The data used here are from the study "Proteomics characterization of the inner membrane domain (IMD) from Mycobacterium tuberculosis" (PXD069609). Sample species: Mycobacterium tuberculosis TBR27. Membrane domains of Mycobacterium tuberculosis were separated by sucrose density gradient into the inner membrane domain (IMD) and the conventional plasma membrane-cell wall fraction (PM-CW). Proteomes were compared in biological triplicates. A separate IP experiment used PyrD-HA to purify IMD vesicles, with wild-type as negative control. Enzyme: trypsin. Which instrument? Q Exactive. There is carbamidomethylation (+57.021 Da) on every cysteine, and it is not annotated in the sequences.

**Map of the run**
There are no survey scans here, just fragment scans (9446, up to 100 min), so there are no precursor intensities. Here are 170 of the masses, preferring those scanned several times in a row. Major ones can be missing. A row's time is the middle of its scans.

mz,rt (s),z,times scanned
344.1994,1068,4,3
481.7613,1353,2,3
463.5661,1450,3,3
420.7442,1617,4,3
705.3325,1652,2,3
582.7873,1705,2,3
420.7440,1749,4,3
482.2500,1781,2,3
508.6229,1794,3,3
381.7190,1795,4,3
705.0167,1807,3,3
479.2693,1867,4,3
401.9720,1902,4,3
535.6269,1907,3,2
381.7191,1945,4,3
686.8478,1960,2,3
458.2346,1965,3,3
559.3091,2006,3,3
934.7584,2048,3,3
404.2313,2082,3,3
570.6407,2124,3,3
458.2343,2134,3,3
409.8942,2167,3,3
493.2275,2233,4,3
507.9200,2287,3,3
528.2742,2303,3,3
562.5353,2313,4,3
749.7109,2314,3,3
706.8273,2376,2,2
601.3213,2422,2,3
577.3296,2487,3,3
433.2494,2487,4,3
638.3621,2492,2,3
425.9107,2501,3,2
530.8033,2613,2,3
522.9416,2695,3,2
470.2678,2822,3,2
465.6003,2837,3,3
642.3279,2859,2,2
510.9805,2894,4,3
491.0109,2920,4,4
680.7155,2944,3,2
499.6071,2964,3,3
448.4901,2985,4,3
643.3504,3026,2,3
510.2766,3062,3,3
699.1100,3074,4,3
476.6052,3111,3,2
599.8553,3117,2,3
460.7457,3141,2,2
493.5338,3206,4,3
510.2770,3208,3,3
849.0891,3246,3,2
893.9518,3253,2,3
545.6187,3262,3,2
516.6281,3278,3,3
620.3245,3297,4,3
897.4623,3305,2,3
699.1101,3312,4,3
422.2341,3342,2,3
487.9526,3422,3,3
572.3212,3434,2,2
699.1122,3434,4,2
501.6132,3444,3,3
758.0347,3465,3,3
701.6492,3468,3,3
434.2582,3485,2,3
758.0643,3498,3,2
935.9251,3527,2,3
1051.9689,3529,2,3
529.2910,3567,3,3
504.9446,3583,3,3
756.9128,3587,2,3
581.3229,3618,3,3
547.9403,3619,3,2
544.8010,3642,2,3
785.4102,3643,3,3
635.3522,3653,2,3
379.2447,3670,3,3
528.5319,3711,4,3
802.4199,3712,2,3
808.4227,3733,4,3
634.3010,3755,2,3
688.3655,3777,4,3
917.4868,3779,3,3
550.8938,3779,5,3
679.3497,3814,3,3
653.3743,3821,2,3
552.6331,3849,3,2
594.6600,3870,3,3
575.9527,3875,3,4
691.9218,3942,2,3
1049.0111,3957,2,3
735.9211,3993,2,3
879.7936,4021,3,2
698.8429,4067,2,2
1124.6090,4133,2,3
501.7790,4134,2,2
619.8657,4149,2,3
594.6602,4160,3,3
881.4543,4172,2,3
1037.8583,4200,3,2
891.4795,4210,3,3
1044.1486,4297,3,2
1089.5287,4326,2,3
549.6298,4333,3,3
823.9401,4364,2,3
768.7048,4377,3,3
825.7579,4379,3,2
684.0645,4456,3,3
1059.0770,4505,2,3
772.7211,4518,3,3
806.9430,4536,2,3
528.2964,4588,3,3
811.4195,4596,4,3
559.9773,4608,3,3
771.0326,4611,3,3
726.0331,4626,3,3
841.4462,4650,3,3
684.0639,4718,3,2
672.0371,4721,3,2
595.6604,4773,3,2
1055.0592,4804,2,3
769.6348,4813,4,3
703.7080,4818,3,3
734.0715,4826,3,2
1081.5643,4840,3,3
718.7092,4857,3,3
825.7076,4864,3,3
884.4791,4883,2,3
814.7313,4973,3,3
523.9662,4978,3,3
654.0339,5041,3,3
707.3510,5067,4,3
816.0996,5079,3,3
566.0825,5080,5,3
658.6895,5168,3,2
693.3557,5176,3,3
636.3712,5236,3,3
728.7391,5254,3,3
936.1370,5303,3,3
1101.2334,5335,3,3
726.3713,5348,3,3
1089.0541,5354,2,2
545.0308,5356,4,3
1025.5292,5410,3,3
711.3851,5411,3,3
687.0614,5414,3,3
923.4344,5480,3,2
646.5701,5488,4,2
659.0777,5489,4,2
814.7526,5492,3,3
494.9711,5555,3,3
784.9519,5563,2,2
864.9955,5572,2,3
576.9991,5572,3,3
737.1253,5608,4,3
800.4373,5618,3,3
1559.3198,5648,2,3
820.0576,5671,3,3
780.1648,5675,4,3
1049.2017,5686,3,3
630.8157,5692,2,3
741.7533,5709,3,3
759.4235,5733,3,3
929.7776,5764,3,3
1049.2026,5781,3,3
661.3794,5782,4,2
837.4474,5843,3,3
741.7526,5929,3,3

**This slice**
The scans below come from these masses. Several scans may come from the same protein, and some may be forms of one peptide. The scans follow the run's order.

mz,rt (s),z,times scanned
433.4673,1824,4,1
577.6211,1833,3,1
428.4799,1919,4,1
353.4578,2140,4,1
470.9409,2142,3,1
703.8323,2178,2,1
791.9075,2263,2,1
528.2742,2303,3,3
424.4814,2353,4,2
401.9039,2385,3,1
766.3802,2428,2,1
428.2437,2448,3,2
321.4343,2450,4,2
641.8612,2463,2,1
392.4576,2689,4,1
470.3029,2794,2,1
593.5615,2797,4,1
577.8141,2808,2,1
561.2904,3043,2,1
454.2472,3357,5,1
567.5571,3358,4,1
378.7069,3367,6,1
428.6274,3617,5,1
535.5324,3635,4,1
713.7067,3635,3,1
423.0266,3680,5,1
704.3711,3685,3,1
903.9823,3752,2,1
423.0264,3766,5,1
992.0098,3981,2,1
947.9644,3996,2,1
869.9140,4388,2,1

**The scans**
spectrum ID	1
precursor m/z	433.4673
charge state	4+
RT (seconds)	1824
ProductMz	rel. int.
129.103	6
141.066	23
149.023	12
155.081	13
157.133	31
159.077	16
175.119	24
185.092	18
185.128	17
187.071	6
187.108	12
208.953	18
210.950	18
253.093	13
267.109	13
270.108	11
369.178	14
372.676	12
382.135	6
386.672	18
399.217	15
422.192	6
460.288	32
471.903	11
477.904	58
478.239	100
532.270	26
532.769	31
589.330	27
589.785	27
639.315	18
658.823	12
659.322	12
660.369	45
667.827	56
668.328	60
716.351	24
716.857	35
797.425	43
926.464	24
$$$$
Peptide candidates:
1) LADPGVDHEHAESVVR: firm
Source protein: Probable cation-transporting ATPase I (ctpI, P9WPS5)
Labelled peaks:
155.081: int(PG)
157.133: a(2)
159.077: int(AD-28)
175.119: y(1)
185.128: b(2)
187.071: int(AD)
187.108: int(SV)
253.093: int(DH)
267.109: int(HE)
270.108: int(DPG)
369.178: int(DPGV)
382.135: int(DHE)
399.217: y(7)(2+)
460.288: y(4)
477.904: y(13)(3+)
478.239: y(13)(3+) isotope
532.270: y(9)(2+)
532.769: y(9)(2+) isotope
589.330: y(5)
589.785: y(10)(2+)
639.315: y(11)(2+)
658.823: y(12)-18(2+)
659.322: y(12)-18(2+) isotope
660.369: y(6)
667.827: y(12)(2+)
668.328: b(7)
716.351: y(13)(2+)
716.857: y(13)(2+) isotope
797.425: y(7)
926.464: y(8)

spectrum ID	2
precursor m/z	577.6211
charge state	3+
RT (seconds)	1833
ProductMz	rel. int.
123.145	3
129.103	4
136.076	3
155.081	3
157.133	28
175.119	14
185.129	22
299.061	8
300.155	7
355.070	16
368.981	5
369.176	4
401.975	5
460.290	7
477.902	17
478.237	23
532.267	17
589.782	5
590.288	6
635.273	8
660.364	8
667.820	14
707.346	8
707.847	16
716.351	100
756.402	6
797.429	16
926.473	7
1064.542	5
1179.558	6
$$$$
The same neutral mass as scan 1, in a different charge state and at about the same time. Shared peaks include scan 1's y(6), y(7), y(8), y(9)(2+), y(10)(2+), y(12)(2+), y(13)(2+) and y(13)(3+).
Peptide candidates:
1) LADPGVDHEHAESVVR: firm
Source protein: Probable cation-transporting ATPase I (ctpI, P9WPS5)
Labelled peaks:
155.081: int(PG)
157.133: a(2)
175.119: y(1)
185.129: b(2)
300.155: b(3)
369.176: int(DPGV)
460.290: y(4)
477.902: y(13)(3+)
478.237: y(13)(3+) isotope
532.267: y(9)(2+)
589.782: y(10)(2+)
590.288: y(10)(2+) isotope
635.273: int(PGVDHE)
660.364: y(6)
667.820: y(12)(2+)
707.346: y(13)-18(2+)
707.847: y(13)-17(2+)
716.351: y(13)(2+)
797.429: y(7)
926.473: y(8)

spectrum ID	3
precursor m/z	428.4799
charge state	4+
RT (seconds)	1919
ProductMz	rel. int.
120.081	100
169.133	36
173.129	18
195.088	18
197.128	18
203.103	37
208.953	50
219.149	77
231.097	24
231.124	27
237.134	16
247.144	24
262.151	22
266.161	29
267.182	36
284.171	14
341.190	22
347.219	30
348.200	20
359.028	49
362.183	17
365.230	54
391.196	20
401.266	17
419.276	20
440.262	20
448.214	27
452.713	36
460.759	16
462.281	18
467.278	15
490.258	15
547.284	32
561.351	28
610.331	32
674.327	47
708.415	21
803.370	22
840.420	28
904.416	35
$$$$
Peptide candidates:
1) KHVPVFVTESM(ox)VGHK: firm
Source protein: Small ribosomal subunit protein uS19 (rpsS, P9WH45)
Labelled peaks:
120.081: imm F
169.133: int(VP-28)
195.088: int(GH)
197.128: int(VP)
203.103: int(TE-28)
219.149: int(VF-28)
231.097: int(TE)
237.134: int(HV)
247.144: int(VF)
266.161: b(2)
284.171: y(2)
341.190: y(3)
347.219: b(3)-18
348.200: b(3)-17
365.230: b(3)
440.262: y(4)
452.713: y(8)(2+)
462.281: b(4)
561.351: b(5)
610.331: y(6)-64
674.327: y(6)
708.415: b(6)
803.370: y(7)
840.420: y(8)-64
904.416: y(8)

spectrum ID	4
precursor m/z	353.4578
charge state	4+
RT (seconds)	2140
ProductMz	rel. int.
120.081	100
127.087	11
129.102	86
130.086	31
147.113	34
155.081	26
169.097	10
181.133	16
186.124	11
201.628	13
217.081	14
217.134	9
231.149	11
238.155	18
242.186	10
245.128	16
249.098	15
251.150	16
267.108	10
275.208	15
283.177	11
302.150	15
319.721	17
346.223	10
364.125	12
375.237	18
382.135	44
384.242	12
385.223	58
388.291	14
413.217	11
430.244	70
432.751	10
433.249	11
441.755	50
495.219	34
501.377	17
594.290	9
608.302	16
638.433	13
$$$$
Peptide candidates:
1) KGPFVDEHLLKK: firm
Source protein: Small ribosomal subunit protein uS19 (rpsS, P9WH45)
Labelled peaks:
120.081: imm F
127.087: int(GP-28)
129.102: y(1)-18
130.086: y(1)-17
147.113: y(1)
155.081: int(GP)
169.097: b(2)-17
186.124: b(2)
217.134: int(PF-28)
242.186: int(LK)
245.128: int(PF)
249.098: int(EH-18)
251.150: int(HL)
267.108: int(EH)
275.208: y(2)
283.177: b(3)
302.150: int(GPF)
319.721: y(5)(2+)
364.125: int(DEH-18)
375.237: y(6)-18(2+)
382.135: int(DEH)
384.242: y(6)(2+)
388.291: y(3)
413.217: b(4)-17
430.244: b(4)
432.751: y(7)-18(2+)
433.249: y(7)-18(2+) isotope
441.755: y(7)(2+)
495.219: int(DEHL)
501.377: y(4)
638.433: y(5)

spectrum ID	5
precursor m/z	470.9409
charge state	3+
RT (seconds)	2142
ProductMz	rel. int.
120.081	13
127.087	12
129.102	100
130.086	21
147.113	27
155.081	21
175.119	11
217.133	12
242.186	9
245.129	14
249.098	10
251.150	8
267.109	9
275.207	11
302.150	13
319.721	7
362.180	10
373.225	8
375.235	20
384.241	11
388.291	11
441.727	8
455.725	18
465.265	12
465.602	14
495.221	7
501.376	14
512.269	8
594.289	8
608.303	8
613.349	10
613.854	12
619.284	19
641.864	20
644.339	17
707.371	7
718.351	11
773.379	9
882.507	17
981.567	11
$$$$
Same neutral mass as scan 4, in a different charge state and at about the same time. Recurring here: that scan's y(1), y(2), y(3), y(4), y(5)(2+) and y(6)(2+).
Peptide candidates:
1) KGPFVDEHLLKK: firm
Source protein: Small ribosomal subunit protein uS19 (rpsS, P9WH45)
Labelled peaks:
120.081: imm F
127.087: int(GP-28)
129.102: y(1)-18
130.086: y(1)-17
147.113: y(1)
155.081: int(GP)
217.133: int(PF-28)
242.186: int(LK)
245.129: int(PF)
249.098: int(EH-18)
251.150: int(HL)
267.109: int(EH)
275.207: y(2)
302.150: int(GPF)
319.721: y(5)(2+)
375.235: y(6)-18(2+)
384.241: y(6)(2+)
388.291: y(3)
455.725: b(8)(2+)
465.265: precursor-17(3+)
465.602: precursor-17(3+) isotope
495.221: int(DEHL)
501.376: y(4)
512.269: b(9)(2+)
613.349: y(10)(2+)
613.854: y(10)(2+) isotope
641.864: y(11)(2+)
644.339: b(6)
773.379: b(7)
882.507: y(7)
981.567: y(8)

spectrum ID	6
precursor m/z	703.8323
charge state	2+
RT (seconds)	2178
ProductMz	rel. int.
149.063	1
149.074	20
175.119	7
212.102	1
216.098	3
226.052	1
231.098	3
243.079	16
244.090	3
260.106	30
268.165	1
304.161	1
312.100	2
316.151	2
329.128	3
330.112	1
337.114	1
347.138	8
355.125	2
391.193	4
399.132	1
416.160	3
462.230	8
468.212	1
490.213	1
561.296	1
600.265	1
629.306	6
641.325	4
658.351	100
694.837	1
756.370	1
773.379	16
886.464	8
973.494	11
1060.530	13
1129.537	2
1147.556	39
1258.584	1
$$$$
Peptide candidates:
1) MQSSSLDPVASER: firm
Source protein: Encapsulin nanocompartment protein Rv1762c (Rv1762c, O06797)
Labelled peaks:
175.119: y(1)
216.098: int(QS)
243.079: b(2)-17
260.106: b(2)
268.165: int(PVA)
304.161: y(2)
316.151: int(SLD)
329.128: b(3)-18
330.112: b(3)-17
347.138: b(3)
391.193: y(3)
416.160: b(4)-18
462.230: y(4)
561.296: y(5)
629.306: y(12)-18(2+)
641.325: y(6)-17
658.351: y(6)
773.379: y(7)
886.464: y(8)
973.494: y(9)
1060.530: y(10)
1129.537: y(11)-18
1147.556: y(11)
1258.584: y(12)-17

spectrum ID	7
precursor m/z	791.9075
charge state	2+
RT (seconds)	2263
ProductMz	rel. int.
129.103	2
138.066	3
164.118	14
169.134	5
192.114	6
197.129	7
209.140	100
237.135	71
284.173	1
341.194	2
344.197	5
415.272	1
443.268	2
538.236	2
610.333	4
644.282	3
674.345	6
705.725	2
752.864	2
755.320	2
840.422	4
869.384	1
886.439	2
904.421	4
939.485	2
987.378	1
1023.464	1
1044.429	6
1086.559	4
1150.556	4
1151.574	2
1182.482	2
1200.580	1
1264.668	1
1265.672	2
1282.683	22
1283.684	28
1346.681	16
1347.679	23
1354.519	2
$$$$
Compared with scan 3, the neutral mass is about 128.09 Da lighter. Recurring here: that scan's y(2), y(3) and y(8). Shifted by that mass: that scan's b(3) to 237.135 (b(2) here).
Peptide candidates:
1) HVPVFVTESM(ox)VGHK: good
Source protein: Small ribosomal subunit protein uS19 (rpsS, P9WH45)
Labelled peaks:
129.103: y(1)-18
169.134: int(VP-28)
197.129: int(VP)
209.140: a(2)
237.135: b(2)
284.173: y(2)
341.194: y(3)
344.197: int(PVF)
443.268: int(VPVF)
610.333: y(6)-64
840.422: y(8)-64
904.421: y(8)
939.485: y(9)-64
1086.559: y(10)-64
1150.556: y(10)
1151.574: y(10) isotope
1282.683: y(12)-64
1283.684: y(12)-64 isotope
1346.681: y(12)
1347.679: y(12) isotope

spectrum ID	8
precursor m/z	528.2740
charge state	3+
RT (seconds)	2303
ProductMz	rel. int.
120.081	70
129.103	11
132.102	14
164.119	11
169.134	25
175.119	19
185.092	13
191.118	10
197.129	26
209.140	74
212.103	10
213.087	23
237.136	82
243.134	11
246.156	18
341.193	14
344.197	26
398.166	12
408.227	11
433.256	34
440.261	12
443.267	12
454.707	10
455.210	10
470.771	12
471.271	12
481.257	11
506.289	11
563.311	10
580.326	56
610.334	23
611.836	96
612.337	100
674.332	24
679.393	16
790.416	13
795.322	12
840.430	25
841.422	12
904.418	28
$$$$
Same neutral mass as scan 7, in a different charge state. The peaks in common include scan 7's b(2), y(3) and y(8).
Peptide candidates:
1) HVPVFVTESM(ox)VGHK: firm
Source protein: Small ribosomal subunit protein uS19 (rpsS, P9WH45)
Labelled peaks:
120.081: imm F
129.103: y(1)-18
169.134: int(VP-28)
197.129: int(VP)
209.140: a(2)
237.136: b(2)
341.193: y(3)
344.197: int(PVF)
433.256: b(4)
440.261: y(4)
443.267: int(VPVF)
580.326: b(5)
610.334: y(6)-64
674.332: y(6)
679.393: b(6)
840.430: y(8)-64
841.422: y(8)-64 isotope
904.418: y(8)

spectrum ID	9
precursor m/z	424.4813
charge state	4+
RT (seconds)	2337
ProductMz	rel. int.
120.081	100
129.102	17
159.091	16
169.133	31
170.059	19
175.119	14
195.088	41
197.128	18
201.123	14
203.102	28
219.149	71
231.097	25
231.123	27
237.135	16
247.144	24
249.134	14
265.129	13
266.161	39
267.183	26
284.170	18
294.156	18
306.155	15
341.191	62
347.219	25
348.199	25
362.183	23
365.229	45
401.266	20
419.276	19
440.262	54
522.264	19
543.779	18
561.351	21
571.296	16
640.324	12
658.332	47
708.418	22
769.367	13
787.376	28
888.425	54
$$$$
Relative to scan 3, the neutral mass is about 15.99 Da lighter. The peaks in common include that scan's b(2), b(3), b(5), b(6), y(2), y(3) and y(4). Shifted by that mass: that scan's y(6) to 658.332, y(7) to 787.376, y(8) to 888.425.
Peptide candidates:
1) KHVPVFVTESMVGHK: firm
Source protein: Small ribosomal subunit protein uS19 (rpsS, P9WH45)
Labelled peaks:
120.081: imm F
129.102: y(1)-18
169.133: int(VP-28)
195.088: int(GH)
197.128: int(VP)
201.123: int(VT)
203.102: int(TE-28)
219.149: int(VF-28)
231.097: int(TE)
237.135: int(HV)
247.144: int(VF)
249.134: b(2)-17
266.161: b(2)
284.170: y(2)
294.156: int(VGH)
341.191: y(3)
347.219: b(3)-18
348.199: b(3)-17
365.229: b(3)
440.262: y(4)
561.351: b(5)
571.296: y(5)
640.324: y(6)-18
658.332: y(6)
708.418: b(6)
769.367: y(7)-18
787.376: y(7)
888.425: y(8)

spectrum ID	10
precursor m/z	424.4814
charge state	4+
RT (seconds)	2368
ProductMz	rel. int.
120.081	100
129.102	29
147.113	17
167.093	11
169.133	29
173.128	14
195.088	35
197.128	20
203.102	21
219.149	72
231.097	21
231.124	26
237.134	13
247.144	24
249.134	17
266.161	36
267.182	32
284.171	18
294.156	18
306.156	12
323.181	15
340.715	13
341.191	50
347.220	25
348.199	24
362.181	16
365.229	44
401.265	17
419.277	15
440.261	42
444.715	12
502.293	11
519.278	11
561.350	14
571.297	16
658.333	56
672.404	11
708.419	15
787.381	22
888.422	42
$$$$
The same precursor as scan 9. The peaks in common include scan 9's b(6), y(2), y(3), y(4), y(5), y(6), y(7) and y(8).
Peptide candidates:
1) KHVPVFVTESMVGHK: firm
Source protein: Small ribosomal subunit protein uS19 (rpsS, P9WH45)
Labelled peaks:
120.081: imm F
129.102: y(1)-18
147.113: y(1)
167.093: int(GH-28)
169.133: int(VP-28)
195.088: int(GH)
197.128: int(VP)
203.102: int(TE-28)
219.149: int(VF-28)
231.097: int(TE)
237.134: int(HV)
247.144: int(VF)
249.134: b(2)-17
266.161: b(2)
284.171: y(2)
294.156: int(VGH)
323.181: y(3)-18
341.191: y(3)
347.220: b(3)-18
348.199: b(3)-17
365.229: b(3)
440.261: y(4)
444.715: y(8)(2+)
561.350: b(5)
571.297: y(5)
658.333: y(6)
708.419: b(6)
787.381: y(7)
888.422: y(8)

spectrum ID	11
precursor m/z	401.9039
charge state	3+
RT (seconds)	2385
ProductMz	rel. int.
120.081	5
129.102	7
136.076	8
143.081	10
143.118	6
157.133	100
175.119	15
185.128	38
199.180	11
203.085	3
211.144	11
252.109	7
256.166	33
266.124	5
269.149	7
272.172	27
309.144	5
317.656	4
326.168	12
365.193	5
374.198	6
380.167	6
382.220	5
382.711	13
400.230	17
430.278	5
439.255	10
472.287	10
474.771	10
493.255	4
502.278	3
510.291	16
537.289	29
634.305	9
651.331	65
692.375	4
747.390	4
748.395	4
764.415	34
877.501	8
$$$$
Peptide candidates:
1) ALAALINHQPR: firm
Source protein: Probable cation-transporting ATPase I (ctpI, P9WPS5)
Labelled peaks:
143.081: int(AA)
157.133: a(2)
175.119: y(1)
185.128: b(2)
252.109: int(NH)
256.166: b(3)
266.124: int(HQ)
269.149: y(4)(2+)
272.172: y(2)
317.656: y(5)-17(2+)
326.168: y(5)(2+)
365.193: int(INH)
374.198: y(6)-17(2+)
380.167: int(NHQ)
382.220: y(3)-18
382.711: y(6)(2+)
400.230: y(3)
439.255: y(7)(2+)
474.771: y(8)(2+)
493.255: int(INHQ)
510.291: y(9)(2+)
537.289: y(4)
634.305: y(5)-17
651.331: y(5)
747.390: y(6)-17
764.415: y(6)
877.501: y(7)

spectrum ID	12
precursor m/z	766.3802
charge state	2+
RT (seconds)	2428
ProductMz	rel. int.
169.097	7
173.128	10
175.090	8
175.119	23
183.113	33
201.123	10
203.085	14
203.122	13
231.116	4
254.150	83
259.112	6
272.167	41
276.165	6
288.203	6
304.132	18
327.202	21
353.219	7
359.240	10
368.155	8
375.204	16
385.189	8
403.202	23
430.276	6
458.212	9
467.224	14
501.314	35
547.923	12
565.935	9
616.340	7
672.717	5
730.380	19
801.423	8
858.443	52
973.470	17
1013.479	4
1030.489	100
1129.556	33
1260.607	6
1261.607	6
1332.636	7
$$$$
Peptide candidates:
1) VTAMVGDGANDAAAIR: firm
Source protein: Probable cation-transporting ATPase I (ctpI, P9WPS5)
Labelled peaks:
173.128: a(2)
175.090: int(AM-28)
175.119: y(1)
183.113: b(2)-18
201.123: b(2)
203.085: int(AM)
203.122: int(MV-28)
231.116: int(MV)
254.150: b(3)-18
288.203: y(2)
304.132: int(TAM)
327.202: int(AAAI)
359.240: y(3)
375.204: a(4)
385.189: b(4)-18
403.202: b(4)
430.276: y(4)
501.314: y(5)
616.340: y(6)
730.380: y(7)
801.423: y(8)
858.443: y(9)
973.470: y(10)
1030.489: y(11)
1129.556: y(12)
1260.607: y(13)
1261.607: y(13) isotope

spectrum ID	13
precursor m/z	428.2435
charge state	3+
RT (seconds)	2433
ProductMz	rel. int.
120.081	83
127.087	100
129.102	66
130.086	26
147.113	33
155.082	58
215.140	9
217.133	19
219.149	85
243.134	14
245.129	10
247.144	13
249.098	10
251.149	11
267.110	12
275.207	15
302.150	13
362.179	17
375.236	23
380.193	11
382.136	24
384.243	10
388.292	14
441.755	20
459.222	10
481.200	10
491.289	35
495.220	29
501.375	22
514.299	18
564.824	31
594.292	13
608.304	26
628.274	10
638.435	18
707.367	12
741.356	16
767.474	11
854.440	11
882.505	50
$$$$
Relative to scan 5, this peptide measures about 128.09 Da lighter. Shared peaks include scan 5's y(1), y(2), y(3), y(4), y(6)(2+) and y(7).
Peptide candidates:
1) GPFVDEHLLKK: firm
Source protein: Small ribosomal subunit protein uS19 (rpsS, P9WH45)
Labelled peaks:
120.081: imm F
127.087: a(2)
129.102: y(1)-18
130.086: y(1)-17
147.113: y(1)
155.082: b(2)
217.133: int(PF-28)
219.149: int(FV-28)
245.129: int(PF)
247.144: int(FV)
249.098: int(EH-18)
251.149: int(HL)
267.110: int(EH)
275.207: y(2)
302.150: b(3)
362.179: int(EHL-18)
375.236: y(6)-18(2+)
380.193: int(EHL)
382.136: int(DEH)
384.243: y(6)(2+)
388.292: y(3)
441.755: y(7)(2+)
459.222: int(PFVD)
481.200: int(VDEH)
491.289: y(8)(2+)
495.220: int(DEHL)
501.375: y(4)
564.824: y(9)(2+)
638.435: y(5)
767.474: y(6)
882.505: y(7)

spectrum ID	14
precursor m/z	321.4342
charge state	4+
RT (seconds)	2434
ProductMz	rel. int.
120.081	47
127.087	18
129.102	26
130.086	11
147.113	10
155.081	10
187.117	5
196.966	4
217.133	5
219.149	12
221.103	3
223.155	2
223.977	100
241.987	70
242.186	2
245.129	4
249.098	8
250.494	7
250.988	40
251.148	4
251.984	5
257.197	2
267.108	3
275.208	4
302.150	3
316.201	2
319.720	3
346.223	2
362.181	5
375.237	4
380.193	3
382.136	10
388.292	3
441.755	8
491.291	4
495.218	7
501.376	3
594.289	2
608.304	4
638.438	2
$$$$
The same neutral mass as scan 13, at another charge and at about the same time. Recurring here: scan 13's b(3), y(1), y(2), y(3), y(4), y(5), y(7)(2+) and y(8)(2+).
Peptide candidates:
1) GPFVDEHLLKK: firm
Source protein: Small ribosomal subunit protein uS19 (rpsS, P9WH45)
Labelled peaks:
120.081: imm F
127.087: a(2)
129.102: y(1)-18
130.086: y(1)-17
147.113: y(1)
155.081: b(2)
257.197: y(2)-18
275.208: y(2)
302.150: b(3)
319.720: y(5)(2+)
362.181: int(EHL-18)
375.237: y(6)-18(2+)
380.193: int(EHL)
382.136: int(DEH)
388.292: y(3)
441.755: y(7)(2+)
491.291: y(8)(2+)
495.218: int(DEHL)
501.376: y(4)
638.438: y(5)

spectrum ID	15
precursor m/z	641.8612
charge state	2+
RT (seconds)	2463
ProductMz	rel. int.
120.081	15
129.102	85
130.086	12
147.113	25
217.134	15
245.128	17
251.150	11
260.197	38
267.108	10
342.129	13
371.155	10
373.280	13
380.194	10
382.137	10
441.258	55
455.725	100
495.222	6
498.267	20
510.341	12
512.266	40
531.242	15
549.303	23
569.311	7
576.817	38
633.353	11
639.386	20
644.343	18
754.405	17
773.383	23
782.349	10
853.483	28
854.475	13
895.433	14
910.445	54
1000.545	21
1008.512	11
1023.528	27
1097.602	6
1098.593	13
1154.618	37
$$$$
Compared with scan 5, this peptide measures about 128.09 Da lighter. Shared peaks include scan 5's b(6), b(7), b(8)(2+), b(9)(2+) and y(1). Moved by the same mass, divided by the ion's charge: scan 5's y(3) to 260.197 (y(2) here), y(4) to 373.280 (y(3) here), y(7) to 754.405 (y(6) here), y(8) to 853.483 (y(7) here), y(10)(2+) to 549.303 (y(9)(2+) here).
Peptide candidates:
1) KGPFVDEHLLK: firm
Source protein: Small ribosomal subunit protein uS19 (rpsS, P9WH45)
Labelled peaks:
120.081: imm F
129.102: y(1)-18
130.086: y(1)-17
147.113: y(1)
217.134: int(PF-28)
245.128: int(PF)
251.150: int(HL)
260.197: y(2)
267.108: int(EH)
373.280: y(3)
380.194: int(EHL)
382.137: int(DEH)
455.725: b(8)(2+)
495.222: int(DEHL)
510.341: y(4)
512.266: b(9)(2+)
549.303: y(9)(2+)
633.353: precursor-17(2+)
639.386: y(5)
644.343: b(6)
754.405: y(6)
773.383: b(7)
853.483: y(7)
854.475: y(7) isotope
910.445: b(8)
1000.545: y(8)
1023.528: b(9)
1097.602: y(9)
1154.618: y(10)

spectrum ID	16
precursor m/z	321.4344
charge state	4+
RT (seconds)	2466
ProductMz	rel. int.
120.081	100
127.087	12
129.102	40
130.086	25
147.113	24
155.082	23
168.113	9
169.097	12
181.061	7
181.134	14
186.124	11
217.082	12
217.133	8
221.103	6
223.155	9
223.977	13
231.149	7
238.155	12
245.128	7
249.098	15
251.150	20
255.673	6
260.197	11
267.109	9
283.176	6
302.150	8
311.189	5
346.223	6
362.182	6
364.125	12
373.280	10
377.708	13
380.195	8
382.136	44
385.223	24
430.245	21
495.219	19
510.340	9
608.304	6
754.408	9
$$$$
The same neutral mass as scan 15, in a different charge state and at about the same time. Shared peaks include that scan's y(1), y(2), y(3), y(4) and y(6).
Peptide candidates:
1) KGPFVDEHLLK: firm
Source protein: Small ribosomal subunit protein uS19 (rpsS, P9WH45)
Labelled peaks:
120.081: imm F
127.087: int(GP-28)
129.102: y(1)-18
130.086: y(1)-17
147.113: y(1)
155.082: int(GP)
168.113: b(2)-18
169.097: b(2)-17
186.124: b(2)
217.133: int(PF-28)
223.155: int(HL-28)
245.128: int(PF)
249.098: int(EH-18)
251.150: int(HL)
255.673: y(4)(2+)
260.197: y(2)
267.109: int(EH)
283.176: b(3)
302.150: int(GPF)
311.189: y(5)-18(2+)
362.182: int(EHL-18)
364.125: int(DEH-18)
373.280: y(3)
377.708: y(6)(2+)
380.195: int(EHL)
382.136: int(DEH)
430.245: b(4)
495.219: int(DEHL)
510.340: y(4)
754.408: y(6)

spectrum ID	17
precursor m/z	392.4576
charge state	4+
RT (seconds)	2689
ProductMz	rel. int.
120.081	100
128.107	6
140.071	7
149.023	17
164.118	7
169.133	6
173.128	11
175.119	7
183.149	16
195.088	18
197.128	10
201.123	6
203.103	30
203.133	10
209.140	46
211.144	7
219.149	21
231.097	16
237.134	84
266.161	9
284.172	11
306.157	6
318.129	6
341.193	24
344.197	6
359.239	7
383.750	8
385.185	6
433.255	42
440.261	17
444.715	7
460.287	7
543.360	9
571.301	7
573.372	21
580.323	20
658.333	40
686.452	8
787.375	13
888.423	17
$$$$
Relative to scan 8, this peptide measures about 16.00 Da lighter. Recurring here: scan 8's b(2), b(4), b(5), y(3) and y(4). Moved by the same mass: that scan's y(6) to 658.333, y(8) to 888.423.
Peptide candidates:
1) HVPVFVTESMVGHK: firm
Source protein: Small ribosomal subunit protein uS19 (rpsS, P9WH45)
Labelled peaks:
120.081: imm F
169.133: int(VP-28)
173.128: int(VT-28)
195.088: int(GH)
197.128: int(VP)
201.123: int(VT)
203.103: int(TE-28)
209.140: a(2)
231.097: int(TE)
237.134: b(2)
266.161: y(2)-18
284.172: y(2)
318.129: int(TES)
341.193: y(3)
344.197: int(PVF)
385.185: y(7)-18(2+)
433.255: b(4)
440.261: y(4)
444.715: y(8)(2+)
571.301: y(5)
580.323: b(5)
658.333: y(6)
787.375: y(7)
888.423: y(8)

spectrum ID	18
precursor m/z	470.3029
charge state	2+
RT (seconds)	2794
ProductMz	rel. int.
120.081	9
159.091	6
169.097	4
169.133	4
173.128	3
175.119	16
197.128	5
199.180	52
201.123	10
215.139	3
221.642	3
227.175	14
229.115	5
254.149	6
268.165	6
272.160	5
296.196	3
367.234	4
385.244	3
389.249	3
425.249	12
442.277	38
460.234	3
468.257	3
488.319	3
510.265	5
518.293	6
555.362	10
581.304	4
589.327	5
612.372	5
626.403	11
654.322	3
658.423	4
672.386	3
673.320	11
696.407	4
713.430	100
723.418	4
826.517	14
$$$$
Peptide candidates:
1) ILSALPVAR: firm
Source protein: Probable cation-transporting ATPase I (ctpI, P9WPS5)
Labelled peaks:
169.133: int(PV-28)
173.128: int(LS-28)
175.119: y(1)
197.128: int(PV)
199.180: a(2)
201.123: int(LS)
221.642: y(4)(2+)
227.175: b(2)
254.149: int(LSA-18)
268.165: int(PVA)
272.160: int(LSA)
296.196: b(3)-18
367.234: b(4)-18
385.244: b(4)
425.249: y(4)-17
442.277: y(4)
555.362: y(5)
626.403: y(6)
696.407: y(7)-17
713.430: y(7)
826.517: y(8)
Another precursor seems to contribute: RVPDGEPGLLLSR (3+, m/z 470.27): b(4) 468.257, y(4) 488.319, b(6) 654.322, y(6) 658.423

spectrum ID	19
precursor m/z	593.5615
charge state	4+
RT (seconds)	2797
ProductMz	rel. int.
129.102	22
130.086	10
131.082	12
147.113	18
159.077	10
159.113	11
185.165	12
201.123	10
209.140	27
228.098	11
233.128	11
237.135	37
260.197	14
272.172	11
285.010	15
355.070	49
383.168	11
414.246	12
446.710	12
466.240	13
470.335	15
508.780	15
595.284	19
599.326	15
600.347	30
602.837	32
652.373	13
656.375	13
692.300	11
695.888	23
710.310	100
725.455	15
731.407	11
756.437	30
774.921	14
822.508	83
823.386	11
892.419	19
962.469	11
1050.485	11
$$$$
Peptide candidates:
1) HVAGTEDLSASVGSTHPPGTPLLK: firm
Source protein: Probable cation-transporting ATPase I (ctpI, P9WPS5)
Labelled peaks:
129.102: y(1)-18
130.086: y(1)-17
131.082: int(GT-28)
147.113: y(1)
159.077: int(GT)
201.123: int(LS)
209.140: a(2)
237.135: b(2)
260.197: y(2)
383.168: int(GSTH)
446.710: b(9)-18(2+)
466.240: b(5)
470.335: y(4)
595.284: b(6)
602.837: y(12)(2+)
652.373: y(13)(2+)
692.300: b(7)-18
695.888: y(14)(2+)
710.310: b(7)
725.455: y(7)
731.407: y(15)(2+)
774.921: y(16)(2+)
822.508: y(8)
892.419: b(9)-18
1050.485: b(11)-18

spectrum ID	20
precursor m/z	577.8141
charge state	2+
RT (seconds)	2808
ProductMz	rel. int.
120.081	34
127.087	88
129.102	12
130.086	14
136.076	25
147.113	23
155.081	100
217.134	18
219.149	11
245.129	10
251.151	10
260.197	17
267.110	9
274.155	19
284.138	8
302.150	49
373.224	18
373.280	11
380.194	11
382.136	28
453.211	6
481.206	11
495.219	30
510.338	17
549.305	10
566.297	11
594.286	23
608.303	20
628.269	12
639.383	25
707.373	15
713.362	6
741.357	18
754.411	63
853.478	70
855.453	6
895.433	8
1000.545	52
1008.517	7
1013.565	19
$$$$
Against scan 14, the neutral mass is about 128.09 Da lighter. The peaks in common include that scan's b(2), b(3) and y(1). Moved by the same mass: scan 14's y(3) to 260.197 (y(2) here), y(4) to 373.280 (y(3) here), y(5) to 510.338 (y(4) here).
Peptide candidates:
1) GPFVDEHLLK: firm
Source protein: Small ribosomal subunit protein uS19 (rpsS, P9WH45)
Labelled peaks:
120.081: imm F
127.087: a(2)
129.102: y(1)-18
130.086: y(1)-17
147.113: y(1)
155.081: b(2)
217.134: int(PF-28)
245.129: int(PF)
251.151: int(HL)
260.197: y(2)
267.110: int(EH)
274.155: a(3)
284.138: b(3)-18
302.150: b(3)
373.280: y(3)
380.194: int(EHL)
382.136: int(DEH)
481.206: int(VDEH)
495.219: int(DEHL)
510.338: y(4)
549.305: y(9)(2+)
639.383: y(5)
754.411: y(6)
853.478: y(7)
895.433: b(8)
1000.545: y(8)
1008.517: b(9)

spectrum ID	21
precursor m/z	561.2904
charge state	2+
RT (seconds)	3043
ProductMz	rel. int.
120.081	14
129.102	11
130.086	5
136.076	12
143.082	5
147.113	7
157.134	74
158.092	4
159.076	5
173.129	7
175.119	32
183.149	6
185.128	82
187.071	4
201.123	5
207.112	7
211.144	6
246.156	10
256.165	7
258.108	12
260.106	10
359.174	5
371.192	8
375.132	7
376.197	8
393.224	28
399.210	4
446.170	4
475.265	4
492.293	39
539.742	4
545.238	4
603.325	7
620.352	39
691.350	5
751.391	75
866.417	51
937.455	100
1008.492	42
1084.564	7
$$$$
Peptide candidates:
1) LAADMQVFAR: firm
Source protein: Probable cation-transporting ATPase I (ctpI, P9WPS5)
Labelled peaks:
120.081: imm F
143.082: int(AA)
157.134: a(2)
158.092: y(1)-17
159.076: int(AD-28)
175.119: y(1)
185.128: b(2)
187.071: int(AD)
246.156: y(2)
256.165: b(3)
258.108: int(AAD)
260.106: int(MQ)
359.174: int(MQV)
371.192: b(4)
375.132: int(DMQ)
376.197: y(6)(2+)
393.224: y(3)
446.170: int(ADMQ)
475.265: y(4)-17
492.293: y(4)
603.325: y(5)-17
620.352: y(5)
751.391: y(6)
866.417: y(7)
937.455: y(8)
1008.492: y(9)

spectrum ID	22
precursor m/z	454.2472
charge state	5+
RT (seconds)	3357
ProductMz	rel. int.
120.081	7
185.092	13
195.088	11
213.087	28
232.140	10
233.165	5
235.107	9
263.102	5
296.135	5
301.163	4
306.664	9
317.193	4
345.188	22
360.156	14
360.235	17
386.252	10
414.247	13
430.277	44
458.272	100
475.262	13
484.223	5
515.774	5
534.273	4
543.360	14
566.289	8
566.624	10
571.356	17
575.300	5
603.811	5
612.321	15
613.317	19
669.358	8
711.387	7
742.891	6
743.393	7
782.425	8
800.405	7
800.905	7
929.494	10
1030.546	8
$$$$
Peptide candidates:
1) RSTIIPDFIGHTFAVHDGRK: firm
Source protein: Small ribosomal subunit protein uS19 (rpsS, P9WH45)
Labelled peaks:
120.081: imm F
185.092: int(PD-28)
195.088: int(GH)
213.087: int(PD)
235.107: int(DF-28)
263.102: int(DF)
296.135: int(GHT)
306.664: y(5)(2+)
317.193: a(3)
345.188: b(3)
360.156: int(PDF)
360.235: y(3)
430.277: a(4)
458.272: b(4)
475.262: y(4)
515.774: y(9)(2+)
543.360: a(5)
566.289: y(15)(3+)
566.624: y(15)(3+) isotope
571.356: b(5)
575.300: y(10)-18(2+)
603.811: y(11)-18(2+)
612.321: y(5)
669.358: y(12)(2+)
711.387: y(6)
742.891: y(13)(2+)
743.393: b(13)(2+)
782.425: y(7)
800.405: y(14)(2+)
800.905: y(14)(2+) isotope
929.494: y(8)
1030.546: y(9)

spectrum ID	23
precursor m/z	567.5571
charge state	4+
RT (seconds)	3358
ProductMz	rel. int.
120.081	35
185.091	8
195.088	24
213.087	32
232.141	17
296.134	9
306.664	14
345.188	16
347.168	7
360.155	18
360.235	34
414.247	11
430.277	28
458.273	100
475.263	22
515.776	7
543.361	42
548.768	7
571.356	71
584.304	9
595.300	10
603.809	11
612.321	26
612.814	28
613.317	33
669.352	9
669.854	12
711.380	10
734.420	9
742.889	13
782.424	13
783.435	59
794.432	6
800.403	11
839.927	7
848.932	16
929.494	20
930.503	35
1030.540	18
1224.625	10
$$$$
The same neutral mass as scan 22, in a different charge state and at about the same time. Shared peaks include that scan's y(5)(2+), y(7), y(8), y(9), y(9)(2+), y(12)(2+), y(13)(2+) and y(14)(2+).
Peptide candidates:
1) RSTIIPDFIGHTFAVHDGRK: firm
Source protein: Small ribosomal subunit protein uS19 (rpsS, P9WH45)
Labelled peaks:
120.081: imm F
185.091: int(PD-28)
195.088: int(GH)
213.087: int(PD)
296.134: int(GHT)
306.664: y(5)(2+)
345.188: b(3)
360.155: int(PDF)
360.235: y(3)
430.277: a(4)
458.273: b(4)
475.263: y(4)
515.776: y(9)(2+)
543.361: a(5)
571.356: b(5)
584.304: y(10)(2+)
595.300: y(5)-17
603.809: y(11)-18(2+)
612.321: y(5)
612.814: y(11)(2+)
613.317: y(11)(2+) isotope
669.352: y(12)(2+)
669.854: b(12)(2+)
742.889: y(13)(2+)
782.424: y(7)
783.435: b(7)
800.403: y(14)(2+)
839.927: y(15)-18(2+)
848.932: y(15)(2+)
929.494: y(8)
930.503: b(8)
1030.540: y(9)
1224.625: y(11)

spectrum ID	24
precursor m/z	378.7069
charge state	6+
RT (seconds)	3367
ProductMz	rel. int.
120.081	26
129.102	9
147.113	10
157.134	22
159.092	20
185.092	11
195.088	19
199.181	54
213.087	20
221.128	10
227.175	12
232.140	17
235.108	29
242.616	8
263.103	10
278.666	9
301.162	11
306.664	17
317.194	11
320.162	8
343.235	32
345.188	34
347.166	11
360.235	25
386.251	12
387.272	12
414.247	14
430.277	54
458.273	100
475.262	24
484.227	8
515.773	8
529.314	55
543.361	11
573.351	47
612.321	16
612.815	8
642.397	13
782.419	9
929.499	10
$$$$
Same neutral mass as scan 23, in a different charge state and at about the same time. Recurring here: scan 23's y(3), y(4), y(5), y(5)(2+), y(7), y(8), y(9)(2+) and y(11)(2+).
Peptide candidates:
1) RSTIIPDFIGHTFAVHDGRK: firm
Source protein: Small ribosomal subunit protein uS19 (rpsS, P9WH45)
Labelled peaks:
120.081: imm F
129.102: y(1)-18
147.113: y(1)
159.092: y(4)(3+)
221.128: b(4)-17(2+)
306.664: y(5)(2+)
317.194: a(3)
320.162: int(TFA)
345.188: b(3)
360.235: y(3)
430.277: a(4)
458.273: b(4)
475.262: y(4)
515.773: y(9)(2+)
612.321: y(5)
612.815: y(11)(2+)
782.419: y(7)
929.499: y(8)

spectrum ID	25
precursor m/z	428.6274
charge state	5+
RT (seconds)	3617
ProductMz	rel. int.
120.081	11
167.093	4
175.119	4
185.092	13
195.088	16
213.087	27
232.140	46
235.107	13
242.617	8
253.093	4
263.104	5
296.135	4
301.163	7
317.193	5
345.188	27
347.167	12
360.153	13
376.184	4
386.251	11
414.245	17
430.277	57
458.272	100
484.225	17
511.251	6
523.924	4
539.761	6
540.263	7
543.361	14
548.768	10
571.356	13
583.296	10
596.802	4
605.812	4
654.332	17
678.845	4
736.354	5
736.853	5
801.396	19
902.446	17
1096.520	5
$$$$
Against scan 24, this peptide measures about 128.10 Da lighter. Shared peaks include scan 24's b(3) and b(4). Shifted by that mass, divided by the ion's charge: scan 24's y(3) to 232.140 (y(2) here), y(4) to 347.167 (y(3) here), y(5) to 484.225 (y(4) here), y(5)(2+) to 242.617 (y(4)(2+) here), y(7) to 654.332 (y(6) here).
Peptide candidates:
1) RSTIIPDFIGHTFAVHDGR: firm
Source protein: Small ribosomal subunit protein uS19 (rpsS, P9WH45)
Labelled peaks:
120.081: imm F
167.093: int(GH-28)
175.119: y(1)
185.092: int(PD-28)
195.088: int(GH)
213.087: int(PD)
232.140: y(2)
235.107: int(DF-28)
242.617: y(4)(2+)
253.093: int(HD)
263.104: int(DF)
296.135: int(GHT)
317.193: a(3)
345.188: b(3)
347.167: y(3)
360.153: int(PDF)
376.184: int(DFI)
430.277: a(4)
458.272: b(4)
484.225: y(4)
511.251: y(9)-18(2+)
539.761: y(10)-18(2+)
540.263: y(10)-18(2+) isotope
543.361: a(5)
548.768: y(10)(2+)
571.356: b(5)
583.296: y(5)
596.802: y(11)-17(2+)
654.332: y(6)
678.845: y(12)(2+)
736.354: y(13)(2+)
736.853: y(13)(2+) isotope
801.396: y(7)
902.446: y(8)
1096.520: y(10)

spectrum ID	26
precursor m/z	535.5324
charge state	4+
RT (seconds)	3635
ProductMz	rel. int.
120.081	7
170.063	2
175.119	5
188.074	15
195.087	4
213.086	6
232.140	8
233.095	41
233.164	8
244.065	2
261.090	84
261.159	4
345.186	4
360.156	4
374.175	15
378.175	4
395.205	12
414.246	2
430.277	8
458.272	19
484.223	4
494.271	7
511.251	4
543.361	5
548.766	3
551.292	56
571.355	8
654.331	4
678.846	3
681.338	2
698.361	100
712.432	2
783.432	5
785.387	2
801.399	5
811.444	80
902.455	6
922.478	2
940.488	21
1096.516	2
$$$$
The same neutral mass as scan 25, in a different charge state and at about the same time. Recurring here: scan 25's y(2), y(4), y(6), y(7), y(8), y(10), y(10)(2+) and y(12)(2+).
Peptide candidates:
1) RSTIIPDFIGHTFAVHDGR: good
Source protein: Small ribosomal subunit protein uS19 (rpsS, P9WH45)
Labelled peaks:
120.081: imm F
175.119: y(1)
232.140: y(2)
345.186: b(3)
430.277: a(4)
458.272: b(4)
484.223: y(4)
511.251: y(9)-18(2+)
543.361: a(5)
548.766: y(10)(2+)
571.355: b(5)
654.331: y(6)
678.846: y(12)(2+)
783.432: b(7)
801.399: y(7)
902.455: y(8)
1096.516: y(10)
Another precursor seems to contribute: MEIFGVGYR (2+, m/z 536.27): b(2) 261.090, b(3) 374.175, y(3) 395.205, y(4) 494.271, y(5) 551.292, y(6) 698.361, y(7) 811.444, y(8) 940.488

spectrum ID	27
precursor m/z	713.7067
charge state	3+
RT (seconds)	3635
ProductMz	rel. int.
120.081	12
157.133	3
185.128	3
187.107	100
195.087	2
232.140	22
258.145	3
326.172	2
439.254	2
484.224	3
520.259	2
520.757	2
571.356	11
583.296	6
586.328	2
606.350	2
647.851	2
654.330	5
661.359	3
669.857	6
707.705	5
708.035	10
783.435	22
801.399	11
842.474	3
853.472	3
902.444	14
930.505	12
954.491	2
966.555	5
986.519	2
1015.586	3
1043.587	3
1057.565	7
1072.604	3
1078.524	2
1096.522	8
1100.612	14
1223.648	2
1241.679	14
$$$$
The same neutral mass as scan 26, in a different charge state and at about the same time. The peaks in common include that scan's b(5), b(7), y(2), y(4), y(6), y(7), y(8) and y(10).
Peptide candidates:
1) RSTIIPDFIGHTFAVHDGR: firm
Source protein: Small ribosomal subunit protein uS19 (rpsS, P9WH45)
Labelled peaks:
120.081: imm F
195.087: int(GH)
232.140: y(2)
326.172: int(IPD)
439.254: int(IIPD)
484.224: y(4)
520.259: y(9)(2+)
520.757: y(9)(2+) isotope
571.356: b(5)
583.296: y(5)
654.330: y(6)
669.857: b(12)(2+)
707.705: precursor-18(3+)
708.035: precursor-17(3+)
783.435: b(7)
801.399: y(7)
902.444: y(8)
930.505: b(8)
954.491: b(17)(2+)
1015.586: a(9)
1043.587: b(9)
1072.604: a(10)
1078.524: y(10)-18
1096.522: y(10)
1100.612: b(10)

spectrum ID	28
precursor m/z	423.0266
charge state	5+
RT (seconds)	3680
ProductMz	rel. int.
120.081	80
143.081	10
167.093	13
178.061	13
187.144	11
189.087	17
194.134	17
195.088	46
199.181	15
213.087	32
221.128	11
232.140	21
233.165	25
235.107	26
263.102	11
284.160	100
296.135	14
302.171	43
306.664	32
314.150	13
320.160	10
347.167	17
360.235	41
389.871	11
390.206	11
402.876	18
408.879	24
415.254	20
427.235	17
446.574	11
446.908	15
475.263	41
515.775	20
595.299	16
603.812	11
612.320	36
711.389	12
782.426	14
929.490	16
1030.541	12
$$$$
Against scan 24, this peptide measures about 156.10 Da lighter. The peaks in common include that scan's y(3), y(4), y(5), y(5)(2+), y(7), y(8) and y(9)(2+). Shifted by that mass: scan 24's b(3) to 189.087 (b(2) here), b(4) to 302.171 (b(3) here).
Peptide candidates:
1) STIIPDFIGHTFAVHDGRK: firm
Source protein: Small ribosomal subunit protein uS19 (rpsS, P9WH45)
Labelled peaks:
120.081: imm F
167.093: int(GH-28)
189.087: b(2)
195.088: int(GH)
213.087: int(PD)
235.107: int(DF-28)
263.102: int(DF)
284.160: b(3)-18
296.135: int(GHT)
302.171: b(3)
306.664: y(5)(2+)
320.160: int(TFA)
360.235: y(3)
389.871: y(10)(3+)
390.206: y(10)(3+) isotope
408.879: y(11)(3+)
415.254: b(4)
446.574: y(12)(3+)
446.908: y(12)(3+) isotope
475.263: y(4)
515.775: y(9)(2+)
595.299: y(5)-17
603.812: y(11)-18(2+)
612.320: y(5)
711.389: y(6)
782.426: y(7)
929.490: y(8)
1030.541: y(9)

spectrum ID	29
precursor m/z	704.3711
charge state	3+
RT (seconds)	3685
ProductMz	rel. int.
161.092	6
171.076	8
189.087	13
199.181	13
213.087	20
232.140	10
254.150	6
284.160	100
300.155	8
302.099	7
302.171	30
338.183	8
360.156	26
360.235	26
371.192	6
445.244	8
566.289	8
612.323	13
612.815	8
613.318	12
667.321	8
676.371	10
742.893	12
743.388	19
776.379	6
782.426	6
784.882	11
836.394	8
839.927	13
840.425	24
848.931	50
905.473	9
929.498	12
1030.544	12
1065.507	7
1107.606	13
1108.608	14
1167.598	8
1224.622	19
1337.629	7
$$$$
The same neutral mass as scan 28, at another charge and at about the same time. Shared peaks include that scan's b(2), b(3), y(3), y(5), y(7), y(8) and y(9).
Peptide candidates:
1) STIIPDFIGHTFAVHDGRK: firm
Source protein: Small ribosomal subunit protein uS19 (rpsS, P9WH45)
Labelled peaks:
161.092: a(2)
171.076: b(2)-18
189.087: b(2)
213.087: int(PD)
284.160: b(3)-18
302.171: b(3)
360.156: int(PDF)
360.235: y(3)
612.323: y(5)
612.815: y(11)(2+)
667.321: int(PDFIGH)
742.893: y(13)(2+)
743.388: y(13)(2+) isotope
782.426: y(7)
839.927: y(15)-18(2+)
840.425: y(15)-17(2+)
848.931: y(15)(2+)
905.473: y(16)(2+)
929.498: y(8)
1030.544: y(9)
1167.598: y(10)
1224.622: y(11)

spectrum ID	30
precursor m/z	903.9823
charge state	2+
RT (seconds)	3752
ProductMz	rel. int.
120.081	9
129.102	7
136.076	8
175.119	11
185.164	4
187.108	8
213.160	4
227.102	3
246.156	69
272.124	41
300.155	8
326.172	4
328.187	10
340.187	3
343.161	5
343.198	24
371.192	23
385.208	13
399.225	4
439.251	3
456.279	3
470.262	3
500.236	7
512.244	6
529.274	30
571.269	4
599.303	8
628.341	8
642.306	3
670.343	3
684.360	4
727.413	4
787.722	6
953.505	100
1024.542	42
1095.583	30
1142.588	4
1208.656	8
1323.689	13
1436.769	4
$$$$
Peptide candidates:
1) VGDVIDLAAPEVVPADAR: firm
Source protein: Probable cation-transporting ATPase I (ctpI, P9WPS5)
Labelled peaks:
129.102: a(2)
175.119: y(1)
185.164: int(VI-28)
213.160: int(VI)
227.102: int(PE)
246.156: y(2)
272.124: b(3)
300.155: int(DLA)
326.172: int(PEV)
328.187: int(DVI)
343.198: a(4)
371.192: b(4)
385.208: int(GDVI)
512.244: y(5)-17
529.274: y(5)
599.303: b(6)
628.341: y(6)
727.413: y(7)
953.505: y(9)
1024.542: y(10)
1095.583: y(11)
1208.656: y(12)
1323.689: y(13)
1436.769: y(14)

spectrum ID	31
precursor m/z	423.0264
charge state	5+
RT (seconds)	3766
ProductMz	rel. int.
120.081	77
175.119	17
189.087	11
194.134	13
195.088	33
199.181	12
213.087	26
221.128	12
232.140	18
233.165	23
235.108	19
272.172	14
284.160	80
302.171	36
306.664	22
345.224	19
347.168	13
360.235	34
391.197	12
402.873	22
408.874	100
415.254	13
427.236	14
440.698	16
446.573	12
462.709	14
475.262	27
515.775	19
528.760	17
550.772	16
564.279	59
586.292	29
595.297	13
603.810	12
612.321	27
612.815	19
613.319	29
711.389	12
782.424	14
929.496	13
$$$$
Same precursor as scan 28. Shared peaks include scan 28's y(4), y(5), y(5)(2+), y(6), y(7), y(8), y(9)(2+) and y(12)(3+).
Peptide candidates:
1) STIIPDFIGHTFAVHDGRK: firm
Source protein: Small ribosomal subunit protein uS19 (rpsS, P9WH45)
Labelled peaks:
120.081: imm F
189.087: b(2)
195.088: int(GH)
213.087: int(PD)
284.160: b(3)-18
302.171: b(3)
306.664: y(5)(2+)
360.235: y(3)
415.254: b(4)
446.573: y(12)(3+)
475.262: y(4)
515.775: y(9)(2+)
595.297: y(5)-17
603.810: y(11)-18(2+)
612.321: y(5)
612.815: y(11)(2+)
711.389: y(6)
782.424: y(7)
929.496: y(8)

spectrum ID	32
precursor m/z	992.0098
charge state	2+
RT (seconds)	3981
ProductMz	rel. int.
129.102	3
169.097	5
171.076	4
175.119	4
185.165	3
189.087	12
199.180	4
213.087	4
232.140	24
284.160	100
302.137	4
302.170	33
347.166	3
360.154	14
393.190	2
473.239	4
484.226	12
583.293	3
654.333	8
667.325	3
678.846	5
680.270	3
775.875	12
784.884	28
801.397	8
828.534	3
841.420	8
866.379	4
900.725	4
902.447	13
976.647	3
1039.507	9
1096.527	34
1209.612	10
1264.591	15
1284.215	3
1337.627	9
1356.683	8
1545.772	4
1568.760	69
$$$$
Against scan 29, the neutral mass is about 128.09 Da lighter. The peaks in common include that scan's b(2) and b(3). Moved by the same mass: that scan's y(5) to 484.226 (y(4) here), y(7) to 654.333 (y(6) here), y(8) to 801.397 (y(7) here), y(9) to 902.447 (y(8) here), y(10) to 1039.507 (y(9) here).
Peptide candidates:
1) STIIPDFIGHTFAVHDGR: firm
Source protein: Small ribosomal subunit protein uS19 (rpsS, P9WH45)
Labelled peaks:
171.076: b(2)-18
175.119: y(1)
189.087: b(2)
213.087: int(PD)
232.140: y(2)
284.160: b(3)-18
302.170: b(3)
347.166: y(3)
360.154: int(PDF)
473.239: int(IPDF)
484.226: y(4)
583.293: y(5)
654.333: y(6)
667.325: int(PDFIGH)
678.846: y(12)(2+)
775.875: y(14)-18(2+)
784.884: y(14)(2+)
801.397: y(7)
841.420: y(15)(2+)
902.447: y(8)
1039.507: y(9)
1096.527: y(10)
1209.612: y(11)
1356.683: y(12)
1568.760: y(14)

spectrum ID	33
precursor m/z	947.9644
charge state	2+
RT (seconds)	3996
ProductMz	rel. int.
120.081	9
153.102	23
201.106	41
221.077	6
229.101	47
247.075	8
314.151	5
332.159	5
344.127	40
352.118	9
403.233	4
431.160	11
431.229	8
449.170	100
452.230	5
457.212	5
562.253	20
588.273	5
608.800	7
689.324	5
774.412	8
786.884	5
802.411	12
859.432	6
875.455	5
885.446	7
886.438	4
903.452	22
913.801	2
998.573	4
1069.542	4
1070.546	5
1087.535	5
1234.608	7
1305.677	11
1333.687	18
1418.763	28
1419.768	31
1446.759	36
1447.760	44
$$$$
Peptide candidates:
1) RTGSGETITPSFVLPMDS: firm
Source protein: Encapsulin nanocompartment protein Rv1762c (Rv1762c, O06797)
Labelled peaks:
120.081: imm F
201.106: int(PM-28)
221.077: y(2)
229.101: int(PM)
247.075: int(MD)
314.151: int(PSF-18)
332.159: int(PSF)
344.127: int(PMD)
352.118: y(3)
431.160: y(4)-18
431.229: int(PSFV)
449.170: y(4)
452.230: b(9)(2+)
457.212: int(LPMD)
562.253: y(5)
588.273: b(6)
608.800: b(12)-18(2+)
689.324: b(7)
774.412: a(8)
802.411: b(8)
875.455: a(9)
885.446: b(9)-18
886.438: b(9)-18 isotope
903.452: b(9)
1087.535: b(11)
1234.608: b(12)
1305.677: a(13)
1333.687: b(13)
1418.763: a(14)
1419.768: a(14) isotope
1446.759: b(14)
1447.760: b(14) isotope

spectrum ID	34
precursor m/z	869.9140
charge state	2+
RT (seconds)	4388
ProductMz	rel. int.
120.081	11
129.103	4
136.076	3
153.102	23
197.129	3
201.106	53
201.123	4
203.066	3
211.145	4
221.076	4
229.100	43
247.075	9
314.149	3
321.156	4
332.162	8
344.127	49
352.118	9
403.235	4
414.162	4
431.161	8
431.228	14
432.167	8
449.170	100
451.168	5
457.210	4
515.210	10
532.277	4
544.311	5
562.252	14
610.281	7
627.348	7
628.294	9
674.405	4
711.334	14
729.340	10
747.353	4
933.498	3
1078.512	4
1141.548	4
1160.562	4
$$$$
Compared with scan 33, this peptide measures about 156.10 Da lighter. The peaks in common include that scan's y(2), y(3), y(4) and y(5). Moved by the same mass: scan 33's b(6) to 432.167 (b(5) here), b(9) to 747.353 (b(8) here), b(12) to 1078.512 (b(11) here).
Peptide candidates:
1) TGSGETITPSFVLPMDS: good
Source protein: Encapsulin nanocompartment protein Rv1762c (Rv1762c, O06797)
Labelled peaks:
120.081: imm F
201.106: int(PM-28)
203.066: y(2)-18
211.145: int(LP)
221.076: y(2)
229.100: int(PM)
247.075: int(MD)
314.149: int(PSF-18)
332.162: int(PSF)
344.127: int(PMD)
352.118: y(3)
414.162: b(5)-18
431.161: y(4)-18
431.228: int(PSFV)
432.167: b(5)
449.170: y(4)
457.210: int(LPMD)
515.210: b(6)-18
544.311: int(PSFVL)
562.252: y(5)
628.294: b(7)-18
729.340: b(8)-18
747.353: b(8)
1078.512: b(11)

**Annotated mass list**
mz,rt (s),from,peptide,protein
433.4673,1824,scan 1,LADPGVDHEHAESVVR,ctpI
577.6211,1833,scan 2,LADPGVDHEHAESVVR,ctpI
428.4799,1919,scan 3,KHVPVFVTESM(ox)VGHK,rpsS
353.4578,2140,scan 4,KGPFVDEHLLKK,rpsS
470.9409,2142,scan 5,KGPFVDEHLLKK,rpsS
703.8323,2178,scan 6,MQSSSLDPVASER,Rv1762c
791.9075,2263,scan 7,HVPVFVTESM(ox)VGHK,rpsS
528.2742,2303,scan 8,HVPVFVTESM(ox)VGHK,rpsS
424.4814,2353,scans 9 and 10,KHVPVFVTESMVGHK,rpsS
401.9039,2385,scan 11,ALAALINHQPR,ctpI
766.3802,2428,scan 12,VTAMVGDGANDAAAIR,ctpI
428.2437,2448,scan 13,GPFVDEHLLKK,rpsS
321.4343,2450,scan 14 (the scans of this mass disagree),GPFVDEHLLKK,rpsS
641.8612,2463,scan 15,KGPFVDEHLLK,rpsS
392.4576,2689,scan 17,HVPVFVTESMVGHK,rpsS
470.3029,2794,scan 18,ILSALPVAR,ctpI
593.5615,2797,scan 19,HVAGTEDLSASVGSTHPPGTPLLK,ctpI
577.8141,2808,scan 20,GPFVDEHLLK,rpsS
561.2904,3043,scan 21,LAADMQVFAR,ctpI
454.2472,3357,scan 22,RSTIIPDFIGHTFAVHDGRK,rpsS
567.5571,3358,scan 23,RSTIIPDFIGHTFAVHDGRK,rpsS
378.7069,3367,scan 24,RSTIIPDFIGHTFAVHDGRK,rpsS
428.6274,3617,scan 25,RSTIIPDFIGHTFAVHDGR,rpsS
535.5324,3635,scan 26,RSTIIPDFIGHTFAVHDGR,rpsS
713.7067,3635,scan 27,RSTIIPDFIGHTFAVHDGR,rpsS
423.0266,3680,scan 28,STIIPDFIGHTFAVHDGRK,rpsS
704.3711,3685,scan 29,STIIPDFIGHTFAVHDGRK,rpsS
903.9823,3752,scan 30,VGDVIDLAAPEVVPADAR,ctpI
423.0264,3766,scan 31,STIIPDFIGHTFAVHDGRK,rpsS
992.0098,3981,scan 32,STIIPDFIGHTFAVHDGR,rpsS
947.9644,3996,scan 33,RTGSGETITPSFVLPMDS,Rv1762c
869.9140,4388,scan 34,TGSGETITPSFVLPMDS,Rv1762c

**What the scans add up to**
- Scans 1, 2, 11, 12, 18, 19, 21 and 30: 7 peptides of Probable cation-transporting ATPase I (ctpI, P9WPS5). These scans cover residues 213-223, 539-562, 627-635, 865-882, 1179-1194, 1306-1315 and 1334-1349 of its 1632 residues.
- Scans 3, 4, 5, 7, 8, 9, 10, 13, 14, 15, 16, 17, 20, 22, 23, 24, 25, 26, 27, 28, 29, 31 and 32: 10 peptides of Small ribosomal subunit protein uS19 (rpsS, P9WH45). These scans cover residues 7-18 and 37-70 of its 93 residues.
- Scans 6, 33 and 34: 3 peptides of Encapsulin nanocompartment protein Rv1762c (Rv1762c, O06797). These scans cover residues 1-13 and 245-262 of its 262 residues.